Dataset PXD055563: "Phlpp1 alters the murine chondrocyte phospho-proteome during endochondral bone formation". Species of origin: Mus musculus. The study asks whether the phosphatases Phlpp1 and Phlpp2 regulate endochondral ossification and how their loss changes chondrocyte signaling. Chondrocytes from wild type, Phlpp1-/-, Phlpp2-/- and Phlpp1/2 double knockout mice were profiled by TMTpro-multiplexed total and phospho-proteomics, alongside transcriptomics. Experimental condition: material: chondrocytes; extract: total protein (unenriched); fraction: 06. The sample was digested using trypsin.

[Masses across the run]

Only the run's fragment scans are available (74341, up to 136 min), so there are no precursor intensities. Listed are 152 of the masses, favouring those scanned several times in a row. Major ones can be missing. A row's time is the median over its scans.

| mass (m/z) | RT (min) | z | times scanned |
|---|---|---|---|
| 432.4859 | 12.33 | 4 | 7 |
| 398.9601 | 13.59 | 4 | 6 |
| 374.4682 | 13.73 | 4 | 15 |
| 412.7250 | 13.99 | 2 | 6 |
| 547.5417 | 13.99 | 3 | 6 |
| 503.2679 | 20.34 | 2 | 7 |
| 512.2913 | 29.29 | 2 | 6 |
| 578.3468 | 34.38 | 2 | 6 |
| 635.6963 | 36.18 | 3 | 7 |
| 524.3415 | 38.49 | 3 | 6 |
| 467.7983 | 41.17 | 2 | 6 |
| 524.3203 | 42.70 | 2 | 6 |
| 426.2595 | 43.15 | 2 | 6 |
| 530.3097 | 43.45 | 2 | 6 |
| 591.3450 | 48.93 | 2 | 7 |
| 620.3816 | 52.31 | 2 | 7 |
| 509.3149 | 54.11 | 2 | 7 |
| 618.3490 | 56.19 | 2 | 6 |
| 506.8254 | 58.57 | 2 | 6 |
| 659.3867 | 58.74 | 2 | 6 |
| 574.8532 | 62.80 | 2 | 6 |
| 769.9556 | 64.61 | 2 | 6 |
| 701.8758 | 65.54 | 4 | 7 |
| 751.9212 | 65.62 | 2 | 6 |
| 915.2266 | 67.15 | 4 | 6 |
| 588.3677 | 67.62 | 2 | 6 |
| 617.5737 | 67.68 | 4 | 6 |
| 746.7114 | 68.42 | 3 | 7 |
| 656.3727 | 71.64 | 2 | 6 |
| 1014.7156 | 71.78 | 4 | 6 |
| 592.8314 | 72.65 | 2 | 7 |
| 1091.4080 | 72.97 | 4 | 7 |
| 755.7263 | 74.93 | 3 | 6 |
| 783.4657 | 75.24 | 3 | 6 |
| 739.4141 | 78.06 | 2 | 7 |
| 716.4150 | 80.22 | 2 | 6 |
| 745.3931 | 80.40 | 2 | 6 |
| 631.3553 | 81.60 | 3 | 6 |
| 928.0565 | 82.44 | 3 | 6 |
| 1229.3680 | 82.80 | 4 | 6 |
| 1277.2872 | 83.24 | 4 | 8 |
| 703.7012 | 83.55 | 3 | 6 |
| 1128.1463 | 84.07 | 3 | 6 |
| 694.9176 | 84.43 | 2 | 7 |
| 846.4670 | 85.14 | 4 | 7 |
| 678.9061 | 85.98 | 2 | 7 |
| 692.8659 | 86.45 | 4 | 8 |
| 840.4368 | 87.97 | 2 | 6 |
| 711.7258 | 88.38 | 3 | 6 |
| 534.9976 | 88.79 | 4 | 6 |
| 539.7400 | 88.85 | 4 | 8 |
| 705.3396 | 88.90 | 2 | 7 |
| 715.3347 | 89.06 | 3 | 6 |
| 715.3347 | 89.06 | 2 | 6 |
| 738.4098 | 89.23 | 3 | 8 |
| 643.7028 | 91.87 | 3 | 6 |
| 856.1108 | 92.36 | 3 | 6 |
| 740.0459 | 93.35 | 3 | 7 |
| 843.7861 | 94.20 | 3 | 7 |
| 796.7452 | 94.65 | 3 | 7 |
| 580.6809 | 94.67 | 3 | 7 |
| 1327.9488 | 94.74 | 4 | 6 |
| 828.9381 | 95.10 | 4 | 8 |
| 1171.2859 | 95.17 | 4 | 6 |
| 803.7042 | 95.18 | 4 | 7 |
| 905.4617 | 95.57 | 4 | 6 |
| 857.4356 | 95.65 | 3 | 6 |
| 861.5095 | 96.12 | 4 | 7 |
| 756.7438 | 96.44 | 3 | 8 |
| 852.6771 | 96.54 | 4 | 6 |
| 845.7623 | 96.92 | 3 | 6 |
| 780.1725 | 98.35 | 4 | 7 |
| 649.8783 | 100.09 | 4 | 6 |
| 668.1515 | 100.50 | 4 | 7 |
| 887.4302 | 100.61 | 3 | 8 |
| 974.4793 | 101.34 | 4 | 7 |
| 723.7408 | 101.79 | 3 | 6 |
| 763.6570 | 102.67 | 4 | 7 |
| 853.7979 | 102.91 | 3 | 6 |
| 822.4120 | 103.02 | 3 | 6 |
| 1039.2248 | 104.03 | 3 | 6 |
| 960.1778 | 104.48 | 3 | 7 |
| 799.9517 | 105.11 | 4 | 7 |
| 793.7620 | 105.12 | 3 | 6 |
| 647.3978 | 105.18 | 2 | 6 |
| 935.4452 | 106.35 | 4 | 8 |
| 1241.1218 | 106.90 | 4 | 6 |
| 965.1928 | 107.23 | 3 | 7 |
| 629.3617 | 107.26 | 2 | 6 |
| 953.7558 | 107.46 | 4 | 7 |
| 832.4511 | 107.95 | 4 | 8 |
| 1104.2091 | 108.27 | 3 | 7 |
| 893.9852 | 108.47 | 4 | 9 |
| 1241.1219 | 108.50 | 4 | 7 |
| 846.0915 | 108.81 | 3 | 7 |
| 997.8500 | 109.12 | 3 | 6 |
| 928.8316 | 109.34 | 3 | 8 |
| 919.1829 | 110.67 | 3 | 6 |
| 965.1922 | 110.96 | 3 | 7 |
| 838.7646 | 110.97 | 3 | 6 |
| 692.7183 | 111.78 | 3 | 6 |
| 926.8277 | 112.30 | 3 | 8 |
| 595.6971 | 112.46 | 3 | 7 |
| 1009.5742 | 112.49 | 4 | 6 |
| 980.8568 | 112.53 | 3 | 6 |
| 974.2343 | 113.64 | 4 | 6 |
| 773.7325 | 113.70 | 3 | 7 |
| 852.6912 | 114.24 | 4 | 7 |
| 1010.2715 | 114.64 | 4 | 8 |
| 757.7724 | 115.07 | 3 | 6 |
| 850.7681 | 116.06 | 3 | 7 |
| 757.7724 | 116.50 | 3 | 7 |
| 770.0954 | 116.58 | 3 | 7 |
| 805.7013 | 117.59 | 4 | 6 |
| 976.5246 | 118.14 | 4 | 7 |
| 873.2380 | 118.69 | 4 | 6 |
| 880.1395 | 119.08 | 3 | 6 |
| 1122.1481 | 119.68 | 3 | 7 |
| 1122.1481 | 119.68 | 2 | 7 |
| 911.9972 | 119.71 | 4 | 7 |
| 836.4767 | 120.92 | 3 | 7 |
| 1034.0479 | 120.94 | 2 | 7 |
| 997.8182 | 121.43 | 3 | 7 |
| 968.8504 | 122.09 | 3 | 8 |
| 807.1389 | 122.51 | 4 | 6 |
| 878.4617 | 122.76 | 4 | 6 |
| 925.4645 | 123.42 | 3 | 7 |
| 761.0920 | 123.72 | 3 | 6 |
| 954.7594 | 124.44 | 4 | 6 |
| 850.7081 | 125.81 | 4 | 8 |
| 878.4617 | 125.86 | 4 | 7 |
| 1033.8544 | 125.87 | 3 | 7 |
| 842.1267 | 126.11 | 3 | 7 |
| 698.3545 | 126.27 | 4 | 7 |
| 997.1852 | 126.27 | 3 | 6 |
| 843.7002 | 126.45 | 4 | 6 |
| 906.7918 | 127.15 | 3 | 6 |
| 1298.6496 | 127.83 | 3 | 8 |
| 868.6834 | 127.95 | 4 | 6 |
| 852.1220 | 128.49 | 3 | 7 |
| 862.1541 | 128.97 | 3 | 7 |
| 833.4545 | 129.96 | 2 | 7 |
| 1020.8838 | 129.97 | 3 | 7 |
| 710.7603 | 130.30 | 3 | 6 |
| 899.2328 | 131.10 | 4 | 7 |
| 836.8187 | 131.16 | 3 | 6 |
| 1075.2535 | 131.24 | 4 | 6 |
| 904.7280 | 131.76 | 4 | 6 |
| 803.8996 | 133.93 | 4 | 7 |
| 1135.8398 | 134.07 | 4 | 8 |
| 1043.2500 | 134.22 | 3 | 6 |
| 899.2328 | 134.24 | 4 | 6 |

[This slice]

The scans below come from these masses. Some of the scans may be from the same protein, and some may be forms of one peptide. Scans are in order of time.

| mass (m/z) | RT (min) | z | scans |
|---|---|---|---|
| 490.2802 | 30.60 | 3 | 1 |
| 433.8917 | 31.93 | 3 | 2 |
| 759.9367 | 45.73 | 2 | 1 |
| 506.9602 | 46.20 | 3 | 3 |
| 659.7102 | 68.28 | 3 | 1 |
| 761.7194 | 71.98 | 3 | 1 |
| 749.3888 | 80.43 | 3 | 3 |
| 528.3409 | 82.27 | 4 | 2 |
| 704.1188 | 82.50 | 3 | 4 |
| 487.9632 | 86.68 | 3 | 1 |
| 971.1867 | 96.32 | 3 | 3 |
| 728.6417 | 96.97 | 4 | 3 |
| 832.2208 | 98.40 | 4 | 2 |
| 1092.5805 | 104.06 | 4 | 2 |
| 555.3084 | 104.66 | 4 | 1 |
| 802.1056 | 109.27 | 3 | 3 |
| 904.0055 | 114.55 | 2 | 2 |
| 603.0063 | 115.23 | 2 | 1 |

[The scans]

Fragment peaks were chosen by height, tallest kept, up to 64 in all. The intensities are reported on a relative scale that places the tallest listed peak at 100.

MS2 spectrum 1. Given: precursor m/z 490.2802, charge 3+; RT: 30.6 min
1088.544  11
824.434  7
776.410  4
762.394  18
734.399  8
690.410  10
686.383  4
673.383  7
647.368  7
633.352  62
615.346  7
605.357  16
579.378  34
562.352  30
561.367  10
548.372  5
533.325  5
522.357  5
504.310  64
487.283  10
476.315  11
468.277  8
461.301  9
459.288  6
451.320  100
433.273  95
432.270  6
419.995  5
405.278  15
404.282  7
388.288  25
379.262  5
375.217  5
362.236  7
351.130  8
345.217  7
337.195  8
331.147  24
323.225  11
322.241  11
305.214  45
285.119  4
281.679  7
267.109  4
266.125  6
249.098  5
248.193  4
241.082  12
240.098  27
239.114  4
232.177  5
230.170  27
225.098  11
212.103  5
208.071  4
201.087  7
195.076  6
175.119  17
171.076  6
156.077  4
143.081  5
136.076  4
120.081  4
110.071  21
Putative peptide: (tmtpro)-QAEEQQK(tmtpro)
Match probability: 99%
From: Tyrosine-protein phosphatase non-receptor type 23 (Ptpn23, Q6PB44) (or a close relative)
Assigned peaks: internal-AE (201.09) | y(2)-NH3^2 (281.68) | whole tag (305.21) | a(1) (405.28) | b(1) (433.27) | y(1) (451.32) | a(2) (476.32) | b(2)-NH3 (487.28) | b(2) (504.31) | y(2)-H2O (561.37) | y(2)-NH3 (562.35) | y(2) (579.38) | a(3) (605.36) | b(3)-H2O (615.35) | b(3) (633.35) | y(3)-NH3 (690.41) | a(4) (734.40) | b(4) (762.39)

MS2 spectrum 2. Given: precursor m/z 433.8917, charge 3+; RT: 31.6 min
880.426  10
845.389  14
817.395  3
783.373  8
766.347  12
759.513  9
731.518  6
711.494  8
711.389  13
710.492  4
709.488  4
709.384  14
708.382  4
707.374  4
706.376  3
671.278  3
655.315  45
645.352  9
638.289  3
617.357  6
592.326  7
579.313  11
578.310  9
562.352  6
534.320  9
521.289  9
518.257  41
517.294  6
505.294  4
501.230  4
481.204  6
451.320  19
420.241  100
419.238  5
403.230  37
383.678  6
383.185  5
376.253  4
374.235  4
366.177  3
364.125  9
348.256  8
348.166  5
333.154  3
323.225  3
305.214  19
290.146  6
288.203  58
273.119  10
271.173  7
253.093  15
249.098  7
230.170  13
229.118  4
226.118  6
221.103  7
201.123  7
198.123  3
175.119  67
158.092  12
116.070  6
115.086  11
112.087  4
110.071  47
Putative peptide: (tmtpro)-DPQHDLDR
Match probability: 99%
From: Cytochrome b-c1 complex subunit Rieske, mitochondrial (Uqcrfs1, Q9CR68)
Assigned peaks: immonium H (110.07) | immonium R-NH3 (112.09) | y(1)-NH3 (158.09) | y(1) (175.12) | internal-PQ-CO (198.12) | internal-DL-CO (201.12) | internal-PQ (226.12) | internal-DL (229.12) | internal-HD (253.09) | y(2)-NH3 (273.12) | y(2) (290.15) | whole tag (305.21) | internal-HDL (366.18) | y(6)-H2O^2 (383.19) | y(6)-NH3^2 (383.68) | y(3) (403.23) | b(1) (420.24) | internal-HDLD (481.20) | y(4)-NH3 (501.23) | b(2) (517.29) | y(4) (518.26) | a(3) (617.36) | y(5)-NH3 (638.29) | b(3) (645.35) | y(5) (655.32) | y(6)-NH3 (766.35) | y(6) (783.37) | y(7) (880.43)

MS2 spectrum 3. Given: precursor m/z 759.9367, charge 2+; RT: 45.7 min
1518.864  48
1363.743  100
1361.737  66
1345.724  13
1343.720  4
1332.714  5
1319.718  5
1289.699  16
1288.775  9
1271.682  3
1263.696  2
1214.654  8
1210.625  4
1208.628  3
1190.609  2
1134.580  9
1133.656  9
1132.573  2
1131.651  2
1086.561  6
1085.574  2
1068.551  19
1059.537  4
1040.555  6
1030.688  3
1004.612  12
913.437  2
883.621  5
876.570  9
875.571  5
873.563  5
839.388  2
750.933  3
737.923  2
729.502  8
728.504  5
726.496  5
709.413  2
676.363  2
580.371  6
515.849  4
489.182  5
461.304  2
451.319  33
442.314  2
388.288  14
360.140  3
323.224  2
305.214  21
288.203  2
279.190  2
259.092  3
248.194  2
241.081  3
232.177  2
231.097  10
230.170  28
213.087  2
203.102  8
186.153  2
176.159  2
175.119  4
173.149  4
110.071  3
Putative peptide: TEEEFK(tmtpro)K(tmtpro)
Match probability: 99%
From: Protein disulfide-isomerase A3 (Pdia3, P27773)
Assigned peaks: a(2) (203.10) | b(2)-H2O (213.09) | b(2) (231.10) | whole tag (305.21) | b(3) (360.14) | y(1) (451.32) | b(4) (489.18) | y(4)^2 (580.37) | y(6)^2 (709.41) | prec-H2O^2 (750.93) | y(2) (883.62) | y(3) (1030.69) | a(6) (1040.56) | b(6) (1068.55) | y(5) (1288.78) | prec (1518.86)

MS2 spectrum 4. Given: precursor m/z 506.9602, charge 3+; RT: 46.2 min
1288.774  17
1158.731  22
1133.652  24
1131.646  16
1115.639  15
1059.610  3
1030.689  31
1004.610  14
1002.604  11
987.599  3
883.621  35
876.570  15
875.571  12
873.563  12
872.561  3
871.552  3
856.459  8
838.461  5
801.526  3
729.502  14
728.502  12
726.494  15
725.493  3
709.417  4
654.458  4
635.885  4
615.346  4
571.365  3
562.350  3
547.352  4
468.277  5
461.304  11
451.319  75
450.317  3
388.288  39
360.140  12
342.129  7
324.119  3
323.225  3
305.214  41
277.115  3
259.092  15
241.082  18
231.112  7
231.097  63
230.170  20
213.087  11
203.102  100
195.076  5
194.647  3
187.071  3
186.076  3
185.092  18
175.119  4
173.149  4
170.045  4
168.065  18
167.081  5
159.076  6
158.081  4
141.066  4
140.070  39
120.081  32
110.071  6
The same neutral mass as scan 3, at another charge and at about the same time. Shared peaks include scan 3's b(2), b(3), y(1), y(2), y(3), y(5) and y(6)^2.
Putative peptide: TEEEFK(tmtpro)K(tmtpro)
Match probability: 99%
From: Protein disulfide-isomerase A3 (Pdia3, P27773)
Assigned peaks: immonium F (120.08) | a(2) (203.10) | b(2)-H2O (213.09) | b(2) (231.10) | internal-EE-H2O (241.08) | internal-EE (259.09) | whole tag (305.21) | b(3)-H2O (342.13) | b(3) (360.14) | y(1) (451.32) | y(4)-H2O^2 (571.37) | y(5)-H2O^2 (635.89) | y(6)^2 (709.42) | internal-EEFK(tmtpro) (838.46) | y(2) (883.62) | y(3) (1030.69) | y(5) (1288.77)

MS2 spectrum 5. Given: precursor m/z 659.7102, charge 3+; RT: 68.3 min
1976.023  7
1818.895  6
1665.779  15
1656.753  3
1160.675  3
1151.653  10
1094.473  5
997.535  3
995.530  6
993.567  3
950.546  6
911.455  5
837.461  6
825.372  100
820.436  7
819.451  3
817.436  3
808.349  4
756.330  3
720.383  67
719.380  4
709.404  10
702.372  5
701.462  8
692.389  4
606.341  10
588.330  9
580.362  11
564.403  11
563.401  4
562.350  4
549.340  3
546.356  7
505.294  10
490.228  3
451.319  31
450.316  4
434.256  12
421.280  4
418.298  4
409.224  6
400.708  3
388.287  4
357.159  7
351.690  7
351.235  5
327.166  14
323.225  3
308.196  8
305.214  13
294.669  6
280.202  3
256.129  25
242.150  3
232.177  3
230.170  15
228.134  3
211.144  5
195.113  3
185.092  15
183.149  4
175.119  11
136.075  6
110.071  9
Putative peptide: (tmtpro)-EATNPPIIQEEK(tmtpro)
Match probability: 99%
From: Protein disulfide-isomerase A3 (Pdia3, P27773)
Assigned peaks: whole tag (305.21) | internal-PPI (308.20) | internal-PPII (421.28) | b(1) (434.26) | y(1) (451.32) | b(2) (505.29) | internal-PPIIQ (549.34) | y(2)-H2O (562.35) | y(2) (580.36) | b(3)-H2O (588.33) | b(3) (606.34) | a(4) (692.39) | b(4)-H2O (702.37) | y(3) (709.40) | b(4) (720.38) | b(5) (817.44) | y(4)-H2O (819.45) | y(4)-NH3 (820.44) | y(4) (837.46) | y(5) (950.55) | y(7) (1160.68)

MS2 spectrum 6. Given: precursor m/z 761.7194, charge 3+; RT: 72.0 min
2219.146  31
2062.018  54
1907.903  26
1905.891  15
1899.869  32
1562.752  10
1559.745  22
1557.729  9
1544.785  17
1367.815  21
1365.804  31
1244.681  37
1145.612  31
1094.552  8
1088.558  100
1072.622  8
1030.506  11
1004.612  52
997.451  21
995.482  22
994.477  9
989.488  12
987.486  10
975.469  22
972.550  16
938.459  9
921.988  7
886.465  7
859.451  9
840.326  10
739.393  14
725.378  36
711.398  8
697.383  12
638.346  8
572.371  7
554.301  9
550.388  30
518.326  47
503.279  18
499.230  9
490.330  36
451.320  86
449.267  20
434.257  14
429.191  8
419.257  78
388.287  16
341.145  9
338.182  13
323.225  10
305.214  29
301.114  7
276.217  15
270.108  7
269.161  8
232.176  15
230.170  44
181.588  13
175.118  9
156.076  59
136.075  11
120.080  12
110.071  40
Putative peptide: none found

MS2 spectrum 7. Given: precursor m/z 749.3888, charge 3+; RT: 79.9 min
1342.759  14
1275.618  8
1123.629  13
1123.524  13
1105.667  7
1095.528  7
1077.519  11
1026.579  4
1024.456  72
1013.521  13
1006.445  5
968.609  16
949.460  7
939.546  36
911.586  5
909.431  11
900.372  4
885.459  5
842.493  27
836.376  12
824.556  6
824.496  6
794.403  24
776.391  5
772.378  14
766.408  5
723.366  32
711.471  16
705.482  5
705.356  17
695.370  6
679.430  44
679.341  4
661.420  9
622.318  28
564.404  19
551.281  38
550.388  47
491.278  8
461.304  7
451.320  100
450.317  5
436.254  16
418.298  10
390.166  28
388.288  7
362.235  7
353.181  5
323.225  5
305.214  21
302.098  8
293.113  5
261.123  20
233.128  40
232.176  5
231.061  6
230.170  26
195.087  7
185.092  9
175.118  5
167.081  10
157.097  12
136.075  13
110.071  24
Putative peptide: (tmtpro)-MDATAN(deam)DVPSPYEVK(tmtpro)
Match probability: 99%
From: Protein disulfide-isomerase A3 (Pdia3, P27773)
Assigned peaks: immonium Y (136.08) | internal-PS-CO (157.10) | internal-PS-H2O (167.08) | internal-PS (185.09) | internal-N(deam)D (231.06) | internal-PY-CO (233.13) | internal-PY (261.12) | internal-YE (293.11) | internal-AN(deam)D (302.10) | whole tag (305.21) | internal-PYE (390.17) | b(1) (436.25) | y(1) (451.32) | y(2) (550.39) | b(2) (551.28) | b(3) (622.32) | y(3)-H2O (661.42) | y(3) (679.43) | a(4) (695.37) | b(4)-H2O (705.36) | b(4) (723.37) | a(5) (766.41) | b(5)-H2O (776.39) | b(5) (794.40) | y(4) (842.49) | b(6) (909.43) | y(5) (939.55) | b(7)-H2O (1006.45) | b(7) (1024.46) | y(6) (1026.58) | a(8) (1095.53) | b(8) (1123.52) | y(7) (1123.63)

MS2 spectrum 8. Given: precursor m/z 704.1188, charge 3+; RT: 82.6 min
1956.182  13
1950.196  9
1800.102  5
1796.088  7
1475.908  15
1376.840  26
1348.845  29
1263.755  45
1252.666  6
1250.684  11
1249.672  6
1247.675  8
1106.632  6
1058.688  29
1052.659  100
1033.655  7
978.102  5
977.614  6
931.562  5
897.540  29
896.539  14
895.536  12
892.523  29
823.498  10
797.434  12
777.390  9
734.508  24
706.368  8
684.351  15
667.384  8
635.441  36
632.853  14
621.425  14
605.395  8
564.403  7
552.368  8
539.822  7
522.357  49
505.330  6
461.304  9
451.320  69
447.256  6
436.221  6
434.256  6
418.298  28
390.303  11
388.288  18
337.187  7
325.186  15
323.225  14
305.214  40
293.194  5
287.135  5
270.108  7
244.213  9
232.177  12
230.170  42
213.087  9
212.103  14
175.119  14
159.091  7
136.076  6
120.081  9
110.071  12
Putative peptide: (tmtpro)-LSK(tmtpro)DPNIVIAK(tmtpro)
Match probability: 99%
From: Protein disulfide-isomerase A3 (Pdia3, P27773)
Assigned peaks: internal-PN (212.10) | internal-DP (213.09) | whole tag (305.21) | internal-PNI (325.19) | a(1) (390.30) | b(1) (418.30) | y(1) (451.32) | b(2) (505.33) | y(2) (522.36) | y(3) (635.44) | y(4) (734.51) | b(4) (1052.66) | y(7) (1058.69) | b(6) (1263.76) | a(7) (1348.85) | b(7) (1376.84) | b(8) (1475.91)

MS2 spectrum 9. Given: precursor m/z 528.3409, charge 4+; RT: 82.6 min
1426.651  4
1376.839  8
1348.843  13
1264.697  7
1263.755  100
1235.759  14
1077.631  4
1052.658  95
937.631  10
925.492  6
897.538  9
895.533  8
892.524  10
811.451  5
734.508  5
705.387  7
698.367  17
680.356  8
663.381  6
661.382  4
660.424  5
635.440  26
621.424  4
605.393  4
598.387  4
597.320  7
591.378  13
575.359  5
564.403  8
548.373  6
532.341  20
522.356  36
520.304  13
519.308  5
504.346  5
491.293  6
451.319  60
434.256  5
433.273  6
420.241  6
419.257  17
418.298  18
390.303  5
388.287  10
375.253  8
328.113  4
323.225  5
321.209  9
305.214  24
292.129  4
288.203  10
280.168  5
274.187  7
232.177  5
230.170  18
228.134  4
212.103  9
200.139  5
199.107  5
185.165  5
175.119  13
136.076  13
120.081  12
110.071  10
The same neutral mass as scan 8, in a different charge state and at about the same time. Recurring here: scan 8's b(1), b(4), b(6), b(7), y(1), y(2), y(3) and y(4).
Putative peptide: (tmtpro)-LSK(tmtpro)DPNIVIAK(tmtpro)
Match probability: 99%
From: Protein disulfide-isomerase A3 (Pdia3, P27773)
Assigned peaks: internal-NI-CO (200.14) | internal-PN (212.10) | internal-NI (228.13) | whole tag (305.21) | a(1) (390.30) | b(1) (418.30) | y(1) (451.32) | y(2)-H2O (504.35) | y(2) (522.36) | b(5)^2 (575.36) | y(3) (635.44) | y(4) (734.51) | b(3) (937.63) | b(4) (1052.66) | a(6) (1235.76) | b(6) (1263.76) | a(7) (1348.84) | b(7) (1376.84)

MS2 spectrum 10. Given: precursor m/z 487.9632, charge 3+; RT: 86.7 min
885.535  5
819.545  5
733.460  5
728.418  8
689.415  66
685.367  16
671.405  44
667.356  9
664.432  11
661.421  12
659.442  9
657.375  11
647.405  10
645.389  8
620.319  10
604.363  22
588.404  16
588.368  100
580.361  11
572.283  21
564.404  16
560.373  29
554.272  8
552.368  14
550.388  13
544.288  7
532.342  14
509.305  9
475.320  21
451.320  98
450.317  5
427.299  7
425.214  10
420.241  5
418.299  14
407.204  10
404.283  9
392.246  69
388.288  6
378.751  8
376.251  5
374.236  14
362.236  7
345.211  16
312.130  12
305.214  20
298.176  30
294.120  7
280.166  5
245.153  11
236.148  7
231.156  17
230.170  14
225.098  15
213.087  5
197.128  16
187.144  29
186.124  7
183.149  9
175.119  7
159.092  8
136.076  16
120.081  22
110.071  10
Putative peptide: SHSIFLINVK(tmtpro)
Match probability: 99%
From: Kinesin-1 heavy chain (Kif5b, Q61768)
Assigned peaks: immonium H (110.07) | immonium F (120.08) | b(2) (225.10) | b(3)-H2O (294.12) | whole tag (305.21) | b(3) (312.13) | b(4)-H2O (407.20) | b(4) (425.21) | y(1) (451.32) | a(5) (544.29) | y(2) (550.39) | b(5)-H2O (554.27) | b(5) (572.28) | y(3)-NH3 (647.41) | a(6) (657.38) | y(3) (664.43) | b(6)-H2O (667.36) | b(6) (685.37)

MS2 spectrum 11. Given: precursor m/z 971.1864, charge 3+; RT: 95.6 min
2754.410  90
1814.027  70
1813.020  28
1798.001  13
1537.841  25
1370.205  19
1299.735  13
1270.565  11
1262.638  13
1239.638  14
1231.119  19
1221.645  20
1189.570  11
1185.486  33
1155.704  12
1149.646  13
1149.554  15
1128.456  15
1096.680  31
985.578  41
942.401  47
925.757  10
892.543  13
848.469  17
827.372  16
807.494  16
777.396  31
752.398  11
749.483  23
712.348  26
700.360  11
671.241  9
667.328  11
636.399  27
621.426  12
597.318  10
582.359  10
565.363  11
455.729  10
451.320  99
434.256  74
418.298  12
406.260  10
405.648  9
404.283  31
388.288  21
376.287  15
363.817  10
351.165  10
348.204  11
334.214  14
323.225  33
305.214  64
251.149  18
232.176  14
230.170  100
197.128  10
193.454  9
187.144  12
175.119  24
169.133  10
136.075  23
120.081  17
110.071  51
Putative peptide: (tmtpro)-EYDDN(deam)GEGITIFRPLHLANK(tmtpro)
Match probability: 99%
From: Protein disulfide-isomerase A3 (Pdia3, P27773)
Assigned peaks: immonium H (110.07) | immonium F (120.08) | immonium Y (136.08) | internal-LH (251.15) | whole tag (305.21) | internal-PLH (348.20) | a(1) (406.26) | b(1) (434.26) | y(1) (451.32) | y(2) (565.36) | b(2) (597.32) | y(3) (636.40) | b(3) (712.35) | y(4) (749.48) | y(11)^2 (807.49) | b(4) (827.37) | y(13)^2 (892.54) | b(5) (942.40) | y(15)^2 (985.58) | y(7) (1096.68) | b(7) (1128.46) | b(8) (1185.49) | b(19)^2 (1231.12)

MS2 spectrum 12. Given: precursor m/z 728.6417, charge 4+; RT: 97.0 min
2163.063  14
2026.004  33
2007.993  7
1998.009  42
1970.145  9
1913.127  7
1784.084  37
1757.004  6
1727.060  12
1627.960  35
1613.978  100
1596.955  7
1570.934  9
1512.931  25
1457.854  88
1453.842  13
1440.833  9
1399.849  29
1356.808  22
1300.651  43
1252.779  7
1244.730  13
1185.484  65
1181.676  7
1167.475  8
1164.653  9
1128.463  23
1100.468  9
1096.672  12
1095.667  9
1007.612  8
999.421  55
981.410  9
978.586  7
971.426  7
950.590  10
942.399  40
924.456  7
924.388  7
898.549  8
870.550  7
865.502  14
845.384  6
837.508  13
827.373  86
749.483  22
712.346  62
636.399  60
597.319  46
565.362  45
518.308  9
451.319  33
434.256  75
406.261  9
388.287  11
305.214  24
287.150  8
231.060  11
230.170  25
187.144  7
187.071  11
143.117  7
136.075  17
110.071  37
The same neutral mass as scan 11, at another charge. Recurring here: that scan's b(5), b(7), b(8), y(1), y(2), y(3), y(4) and y(7).
Putative peptide: (tmtpro)-EYDDN(deam)GEGITIFRPLHLANK(tmtpro)
Match probability: 99%
From: Protein disulfide-isomerase A3 (Pdia3, P27773)
Assigned peaks: immonium H (110.07) | immonium Y (136.08) | internal-GE (187.07) | internal-DD (231.06) | whole tag (305.21) | a(1) (406.26) | b(1) (434.26) | y(1) (451.32) | internal-TIFR (518.31) | y(2) (565.36) | b(2) (597.32) | y(3) (636.40) | b(3) (712.35) | y(4) (749.48) | b(4) (827.37) | b(5)-H2O (924.39) | b(5) (942.40) | a(6) (971.43) | b(6)-H2O (981.41) | b(6) (999.42) | y(7) (1096.67) | a(7) (1100.47) | b(7) (1128.46) | b(8)-H2O (1167.48) | b(8) (1185.48) | y(8) (1252.78) | y(9) (1399.85) | y(10) (1512.93) | y(11)-NH3 (1596.96) | y(11) (1613.98) | y(12) (1727.06) | y(13) (1784.08) | y(14) (1913.13) | y(15) (1970.15) | a(15) (1998.01) | b(15)-H2O (2007.99) | b(15) (2026.00) | b(16) (2163.06)

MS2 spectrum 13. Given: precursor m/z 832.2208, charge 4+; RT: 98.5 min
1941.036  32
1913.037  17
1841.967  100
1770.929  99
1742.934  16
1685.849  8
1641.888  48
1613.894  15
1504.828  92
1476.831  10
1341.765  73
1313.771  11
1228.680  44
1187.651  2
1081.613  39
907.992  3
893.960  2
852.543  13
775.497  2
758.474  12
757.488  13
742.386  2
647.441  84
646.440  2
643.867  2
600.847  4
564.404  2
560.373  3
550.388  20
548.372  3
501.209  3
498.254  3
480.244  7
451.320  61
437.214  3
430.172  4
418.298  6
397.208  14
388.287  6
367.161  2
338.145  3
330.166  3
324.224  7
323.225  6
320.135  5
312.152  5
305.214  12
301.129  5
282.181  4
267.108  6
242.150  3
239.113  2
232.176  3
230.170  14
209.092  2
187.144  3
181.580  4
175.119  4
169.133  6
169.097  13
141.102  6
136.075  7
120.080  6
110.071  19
Putative peptide: (tmtpro)-K(tmtpro)DNDFIYHEAVPALDTLQPVK(tmtpro)
Match probability: 99%
From: Tyrosine-protein phosphatase non-receptor type 23 (Ptpn23, Q6PB44)
Assigned peaks: immonium H (110.07) | immonium F (120.08) | immonium Y (136.08) | internal-PA-CO (141.10) | internal-PA (169.10) | internal-HE-CO (239.11) | internal-LQ (242.15) | internal-HE (267.11) | internal-PAL (282.18) | internal-YH (301.13) | whole tag (305.21) | internal-HEA-H2O (320.14) | y(3)^2 (324.22) | internal-LDT (330.17) | internal-HEA (338.15) | internal-EAVP (397.21) | internal-YHE (430.17) | internal-HEAV (437.21) | y(1) (451.32) | internal-PALDT (498.25) | internal-YHEA (501.21) | y(2) (550.39) | y(3) (647.44) | y(4)-H2O (757.49) | y(4)-NH3 (758.47) | y(4) (775.50) | b(2) (852.54) | b(4) (1081.61) | b(5) (1228.68) | a(6) (1313.77) | b(6) (1341.77) | a(7) (1476.83) | b(7) (1504.83) | a(8) (1613.89) | b(8) (1641.89) | a(9) (1742.93) | b(9) (1770.93) | b(10) (1841.97) | a(11) (1913.04) | b(11) (1941.04)

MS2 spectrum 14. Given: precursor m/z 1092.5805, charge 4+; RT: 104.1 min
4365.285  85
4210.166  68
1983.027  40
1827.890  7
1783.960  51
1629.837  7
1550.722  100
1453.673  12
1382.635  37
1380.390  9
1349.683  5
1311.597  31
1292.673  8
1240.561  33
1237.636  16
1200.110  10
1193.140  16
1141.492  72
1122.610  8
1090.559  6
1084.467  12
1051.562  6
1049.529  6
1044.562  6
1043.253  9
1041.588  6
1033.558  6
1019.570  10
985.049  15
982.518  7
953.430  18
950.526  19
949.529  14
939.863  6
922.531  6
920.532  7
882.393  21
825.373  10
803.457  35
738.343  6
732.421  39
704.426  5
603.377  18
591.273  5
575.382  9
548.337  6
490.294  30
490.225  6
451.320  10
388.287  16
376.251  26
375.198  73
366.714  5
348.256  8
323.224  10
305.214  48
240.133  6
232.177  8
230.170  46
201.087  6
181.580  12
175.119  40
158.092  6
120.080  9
Putative peptide: (tmtpro)-ANLEAFTADK(tmtpro)DIAITSDK(tmtpro)PAAAVGMAGSFTDAER
Match probability: 99%
From: Kinesin-1 heavy chain (Kif5b, Q61768)
Assigned peaks: immonium F (120.08) | y(1)-NH3 (158.09) | y(1) (175.12) | internal-EA (201.09) | internal-PAA (240.13) | whole tag (305.21) | a(1) (348.26) | y(3) (375.20) | b(1) (376.25) | y(4) (490.23) | b(2) (490.29) | internal-DK(tmtpro) (548.34) | a(3) (575.38) | y(5) (591.27) | b(3) (603.38) | a(4) (704.43) | b(4) (732.42) | y(6) (738.34) | b(5) (803.46) | y(7) (825.37) | y(8) (882.39) | a(6) (922.53) | b(18)^3 (939.86) | b(12)^2 (949.53) | b(6) (950.53) | y(9) (953.43) | b(13)^2 (985.05) | b(21)^3 (1019.57) | b(7)-H2O (1033.56) | b(14)^2 (1041.59) | b(22)^3 (1043.25) | y(18)^2 (1049.53) | y(10) (1084.47) | b(8) (1122.61) | y(11) (1141.49) | b(17)^2 (1193.14) | y(21)^2 (1200.11) | b(9) (1237.64) | y(12) (1240.56) | y(13) (1311.60) | y(24)^2 (1349.68) | y(14) (1382.64) | y(15) (1453.67) | y(16) (1550.72) | y(17) (1983.03)

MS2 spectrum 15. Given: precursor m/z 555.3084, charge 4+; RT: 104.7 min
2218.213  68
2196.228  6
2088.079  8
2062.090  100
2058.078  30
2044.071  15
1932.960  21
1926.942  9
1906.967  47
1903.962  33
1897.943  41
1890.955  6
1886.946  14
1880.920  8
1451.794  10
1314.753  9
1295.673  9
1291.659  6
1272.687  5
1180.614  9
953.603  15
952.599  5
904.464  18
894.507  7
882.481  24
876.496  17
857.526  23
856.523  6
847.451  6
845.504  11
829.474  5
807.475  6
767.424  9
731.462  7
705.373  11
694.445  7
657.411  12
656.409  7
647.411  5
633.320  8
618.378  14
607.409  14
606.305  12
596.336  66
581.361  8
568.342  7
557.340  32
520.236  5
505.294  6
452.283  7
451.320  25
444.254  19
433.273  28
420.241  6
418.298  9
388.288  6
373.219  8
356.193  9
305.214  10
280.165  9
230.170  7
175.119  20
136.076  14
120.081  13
Putative peptide: (tmtpro)-FISDK(tmtpro)DASVVGFFR + a sodium ion in place of a proton (+21.982 Da) (site open)
Match probability: 30%
From: Protein disulfide-isomerase A3 (Pdia3, P27773), if the peptide is right
Assigned peaks: immonium F (120.08) | y(1) (175.12) | whole tag (305.21) | b(1) (452.28) | b(4) (767.42) | y(8) (882.48) | y(10) (1451.79) | prec (2218.21)

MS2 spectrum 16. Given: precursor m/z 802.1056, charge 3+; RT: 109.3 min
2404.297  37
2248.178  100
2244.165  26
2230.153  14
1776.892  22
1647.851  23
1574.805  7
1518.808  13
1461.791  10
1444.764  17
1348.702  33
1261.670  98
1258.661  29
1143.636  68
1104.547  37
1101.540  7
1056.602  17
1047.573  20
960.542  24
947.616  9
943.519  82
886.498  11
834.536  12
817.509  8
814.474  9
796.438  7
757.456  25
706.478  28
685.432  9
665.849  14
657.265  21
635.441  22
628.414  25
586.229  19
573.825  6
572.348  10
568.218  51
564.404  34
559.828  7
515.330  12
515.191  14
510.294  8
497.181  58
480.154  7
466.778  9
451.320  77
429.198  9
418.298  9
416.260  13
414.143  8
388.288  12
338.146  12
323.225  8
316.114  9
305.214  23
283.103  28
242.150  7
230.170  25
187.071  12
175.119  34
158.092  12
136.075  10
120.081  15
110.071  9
Putative peptide: (tmtpro)-RQLEESVDSLGEELVQLR
Match probability: 99%
From: Kinesin-1 heavy chain (Kif5b, Q61768)
Assigned peaks: y(1)-NH3 (158.09) | y(1) (175.12) | internal-GE (187.07) | internal-QL (242.15) | whole tag (305.21) | internal-GEE (316.11) | y(3) (416.26) | internal-LGEE (429.20) | y(4) (515.33) | b(2)-NH3 (572.35) | b(7)^2 (573.83) | y(5) (628.41) | b(9)-H2O^2 (665.85) | b(3)-NH3 (685.43) | y(6) (757.46) | b(4)-NH3 (814.47) | y(7) (886.50) | y(8) (943.52) | b(5) (960.54) | b(6) (1047.57) | y(9) (1056.60) | y(10) (1143.64) | y(11) (1258.66) | b(8) (1261.67) | b(9) (1348.70) | y(13) (1444.76) | b(10) (1461.79) | b(11) (1518.81) | b(12) (1647.85) | b(13) (1776.89) | prec (2404.30)

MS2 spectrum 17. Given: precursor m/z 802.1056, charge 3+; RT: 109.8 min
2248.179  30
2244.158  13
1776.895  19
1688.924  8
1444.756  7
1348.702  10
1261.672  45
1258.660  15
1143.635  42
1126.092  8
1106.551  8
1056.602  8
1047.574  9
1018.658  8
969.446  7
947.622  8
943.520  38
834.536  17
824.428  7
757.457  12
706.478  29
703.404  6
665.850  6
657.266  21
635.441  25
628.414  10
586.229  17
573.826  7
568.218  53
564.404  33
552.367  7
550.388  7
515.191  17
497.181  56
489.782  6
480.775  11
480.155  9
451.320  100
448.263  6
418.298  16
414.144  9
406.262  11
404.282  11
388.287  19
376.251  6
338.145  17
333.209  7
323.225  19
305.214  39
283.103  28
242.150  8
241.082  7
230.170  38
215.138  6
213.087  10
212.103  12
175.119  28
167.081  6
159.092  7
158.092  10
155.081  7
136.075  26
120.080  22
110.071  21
The same precursor as scan 16. Recurring here: that scan's y(1), y(5), y(6), y(8), y(9), y(10), y(11) and y(13).
Putative peptide: (tmtpro)-RQLEESVDSLGEELVQLR
Match probability: 99%
From: Kinesin-1 heavy chain (Kif5b, Q61768)
Assigned peaks: y(1)-NH3 (158.09) | y(1) (175.12) | whole tag (305.21) | b(5)^2 (480.78) | b(7)^2 (573.83) | y(5) (628.41) | b(9)-H2O^2 (665.85) | y(6) (757.46) | b(12)^2 (824.43) | y(8) (943.52) | b(6) (1047.57) | y(9) (1056.60) | y(10) (1143.64) | y(11) (1258.66) | b(8) (1261.67) | b(9) (1348.70) | y(13) (1444.76) | b(13) (1776.90)

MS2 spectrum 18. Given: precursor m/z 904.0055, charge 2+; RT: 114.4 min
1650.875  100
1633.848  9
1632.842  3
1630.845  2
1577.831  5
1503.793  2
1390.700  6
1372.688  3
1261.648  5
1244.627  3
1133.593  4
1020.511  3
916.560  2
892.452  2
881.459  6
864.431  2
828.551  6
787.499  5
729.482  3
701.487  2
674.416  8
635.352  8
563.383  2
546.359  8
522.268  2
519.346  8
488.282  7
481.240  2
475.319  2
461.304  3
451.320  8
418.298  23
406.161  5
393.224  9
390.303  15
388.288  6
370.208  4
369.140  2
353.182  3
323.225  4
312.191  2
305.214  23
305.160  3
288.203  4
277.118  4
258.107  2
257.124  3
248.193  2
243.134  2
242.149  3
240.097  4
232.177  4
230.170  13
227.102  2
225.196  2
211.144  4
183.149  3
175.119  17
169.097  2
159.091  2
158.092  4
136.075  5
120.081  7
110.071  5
Putative peptide: (tmtpro)-LQQLQQELEAFR
Match probability: 99%
From: Tyrosine-protein phosphatase non-receptor type 23 (Ptpn23, Q6PB44)
Assigned peaks: immonium F (120.08) | y(1)-NH3 (158.09) | y(1) (175.12) | y(2)-NH3 (305.16) | whole tag (305.21) | internal-QQL (370.21) | a(1) (390.30) | y(3) (393.22) | b(1) (418.30) | y(4) (522.27) | b(2) (546.36) | y(5) (635.35) | b(3) (674.42) | b(4) (787.50) | y(7) (892.45) | y(8) (1020.51) | y(9) (1133.59) | y(10)-NH3 (1244.63) | y(10) (1261.65) | y(11)-NH3 (1372.69)

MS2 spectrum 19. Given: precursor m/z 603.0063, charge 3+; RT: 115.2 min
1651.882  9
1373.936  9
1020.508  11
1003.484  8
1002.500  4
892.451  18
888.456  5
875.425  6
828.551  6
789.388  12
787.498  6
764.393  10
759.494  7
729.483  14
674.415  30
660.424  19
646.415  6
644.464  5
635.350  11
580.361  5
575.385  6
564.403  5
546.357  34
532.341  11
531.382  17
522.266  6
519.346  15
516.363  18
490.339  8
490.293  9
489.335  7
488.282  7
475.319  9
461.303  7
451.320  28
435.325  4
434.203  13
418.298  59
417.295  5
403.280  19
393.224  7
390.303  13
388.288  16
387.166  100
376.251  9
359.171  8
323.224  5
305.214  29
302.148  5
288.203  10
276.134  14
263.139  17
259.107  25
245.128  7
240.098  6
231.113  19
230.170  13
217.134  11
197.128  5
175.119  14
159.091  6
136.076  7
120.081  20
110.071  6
The same neutral mass as scan 18, in a different charge state. Shared peaks include that scan's b(3), b(4), y(1), y(3), y(4), y(5), y(7) and y(8).
Putative peptide: (tmtpro)-LQQLQQELEAFR
Match probability: 99%
From: Tyrosine-protein phosphatase non-receptor type 23 (Ptpn23, Q6PB44)
Assigned peaks: immonium F (120.08) | y(1) (175.12) | whole tag (305.21) | a(1) (390.30) | y(3) (393.22) | b(1) (418.30) | y(4) (522.27) | b(2) (546.36) | y(5) (635.35) | a(3) (646.42) | b(3) (674.42) | y(6) (764.39) | b(4) (787.50) | y(7)-NH3 (875.43) | y(7) (892.45) | y(8)-H2O (1002.50) | y(8)-NH3 (1003.48) | y(8) (1020.51)

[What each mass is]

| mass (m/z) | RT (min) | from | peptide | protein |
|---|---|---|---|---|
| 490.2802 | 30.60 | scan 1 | (tmtpro)-QAEEQQK(tmtpro) | Ptpn23 (or a close relative) |
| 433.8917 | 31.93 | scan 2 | (tmtpro)-DPQHDLDR | Uqcrfs1 |
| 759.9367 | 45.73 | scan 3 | TEEEFK(tmtpro)K(tmtpro) | Pdia3 |
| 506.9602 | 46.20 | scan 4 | TEEEFK(tmtpro)K(tmtpro) | Pdia3 |
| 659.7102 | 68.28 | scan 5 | (tmtpro)-EATNPPIIQEEK(tmtpro) | Pdia3 |
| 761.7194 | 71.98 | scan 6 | not assigned | - |
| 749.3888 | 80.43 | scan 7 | (tmtpro)-MDATAN(deam)DVPSPYEVK(tmtpro) | Pdia3 |
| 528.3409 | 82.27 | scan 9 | (tmtpro)-LSK(tmtpro)DPNIVIAK(tmtpro) | Pdia3 |
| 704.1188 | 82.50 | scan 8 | (tmtpro)-LSK(tmtpro)DPNIVIAK(tmtpro) | Pdia3 |
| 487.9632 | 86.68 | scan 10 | SHSIFLINVK(tmtpro) | Kif5b |
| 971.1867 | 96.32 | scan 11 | (tmtpro)-EYDDN(deam)GEGITIFRPLHLANK(tmtpro) | Pdia3 |
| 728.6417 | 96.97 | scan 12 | (tmtpro)-EYDDN(deam)GEGITIFRPLHLANK(tmtpro) | Pdia3 |
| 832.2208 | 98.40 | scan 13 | (tmtpro)-K(tmtpro)DNDFIYHEAVPALDTLQPVK(tmtpro) | Ptpn23 |
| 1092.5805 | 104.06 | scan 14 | (tmtpro)-ANLEAFTADK(tmtpro)DIAITSDK(tmtpro)PAAAVGMAGSFTDAER | Kif5b |
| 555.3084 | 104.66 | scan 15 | (tmtpro)-FISDK(tmtpro)DASVVGFFR plus a sodium ion in place of a proton (+21.982 Da), site not determined (only a guess) | Pdia3, if the peptide is right |
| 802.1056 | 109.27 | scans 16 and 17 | (tmtpro)-RQLEESVDSLGEELVQLR | Kif5b |
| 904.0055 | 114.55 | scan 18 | (tmtpro)-LQQLQQELEAFR | Ptpn23 |
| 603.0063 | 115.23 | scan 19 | (tmtpro)-LQQLQQELEAFR | Ptpn23 |

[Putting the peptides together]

- Scans 1, 13, 18 and 19: 3 peptides of Tyrosine-protein phosphatase non-receptor type 23 (Ptpn23, Q6PB44). These scans cover residues 259-265, 314-334 and 1227-1238 of its 1692 residues. 1 of the peptides could also come from a close relative.
- Scans 3, 4, 5, 7, 8, 9, 11 and 12: 5 peptides of Protein disulfide-isomerase A3 (Pdia3, P27773). These scans cover residues 141-147, 195-214, 423-448 and 483-494 of its 505 residues. Scan 15 may belong here too.
- Scans 10, 14, 16 and 17: 3 peptides of Kinesin-1 heavy chain (Kif5b, Q61768). These scans cover residues 204-213, 385-418 and 658-675 of its 963 residues.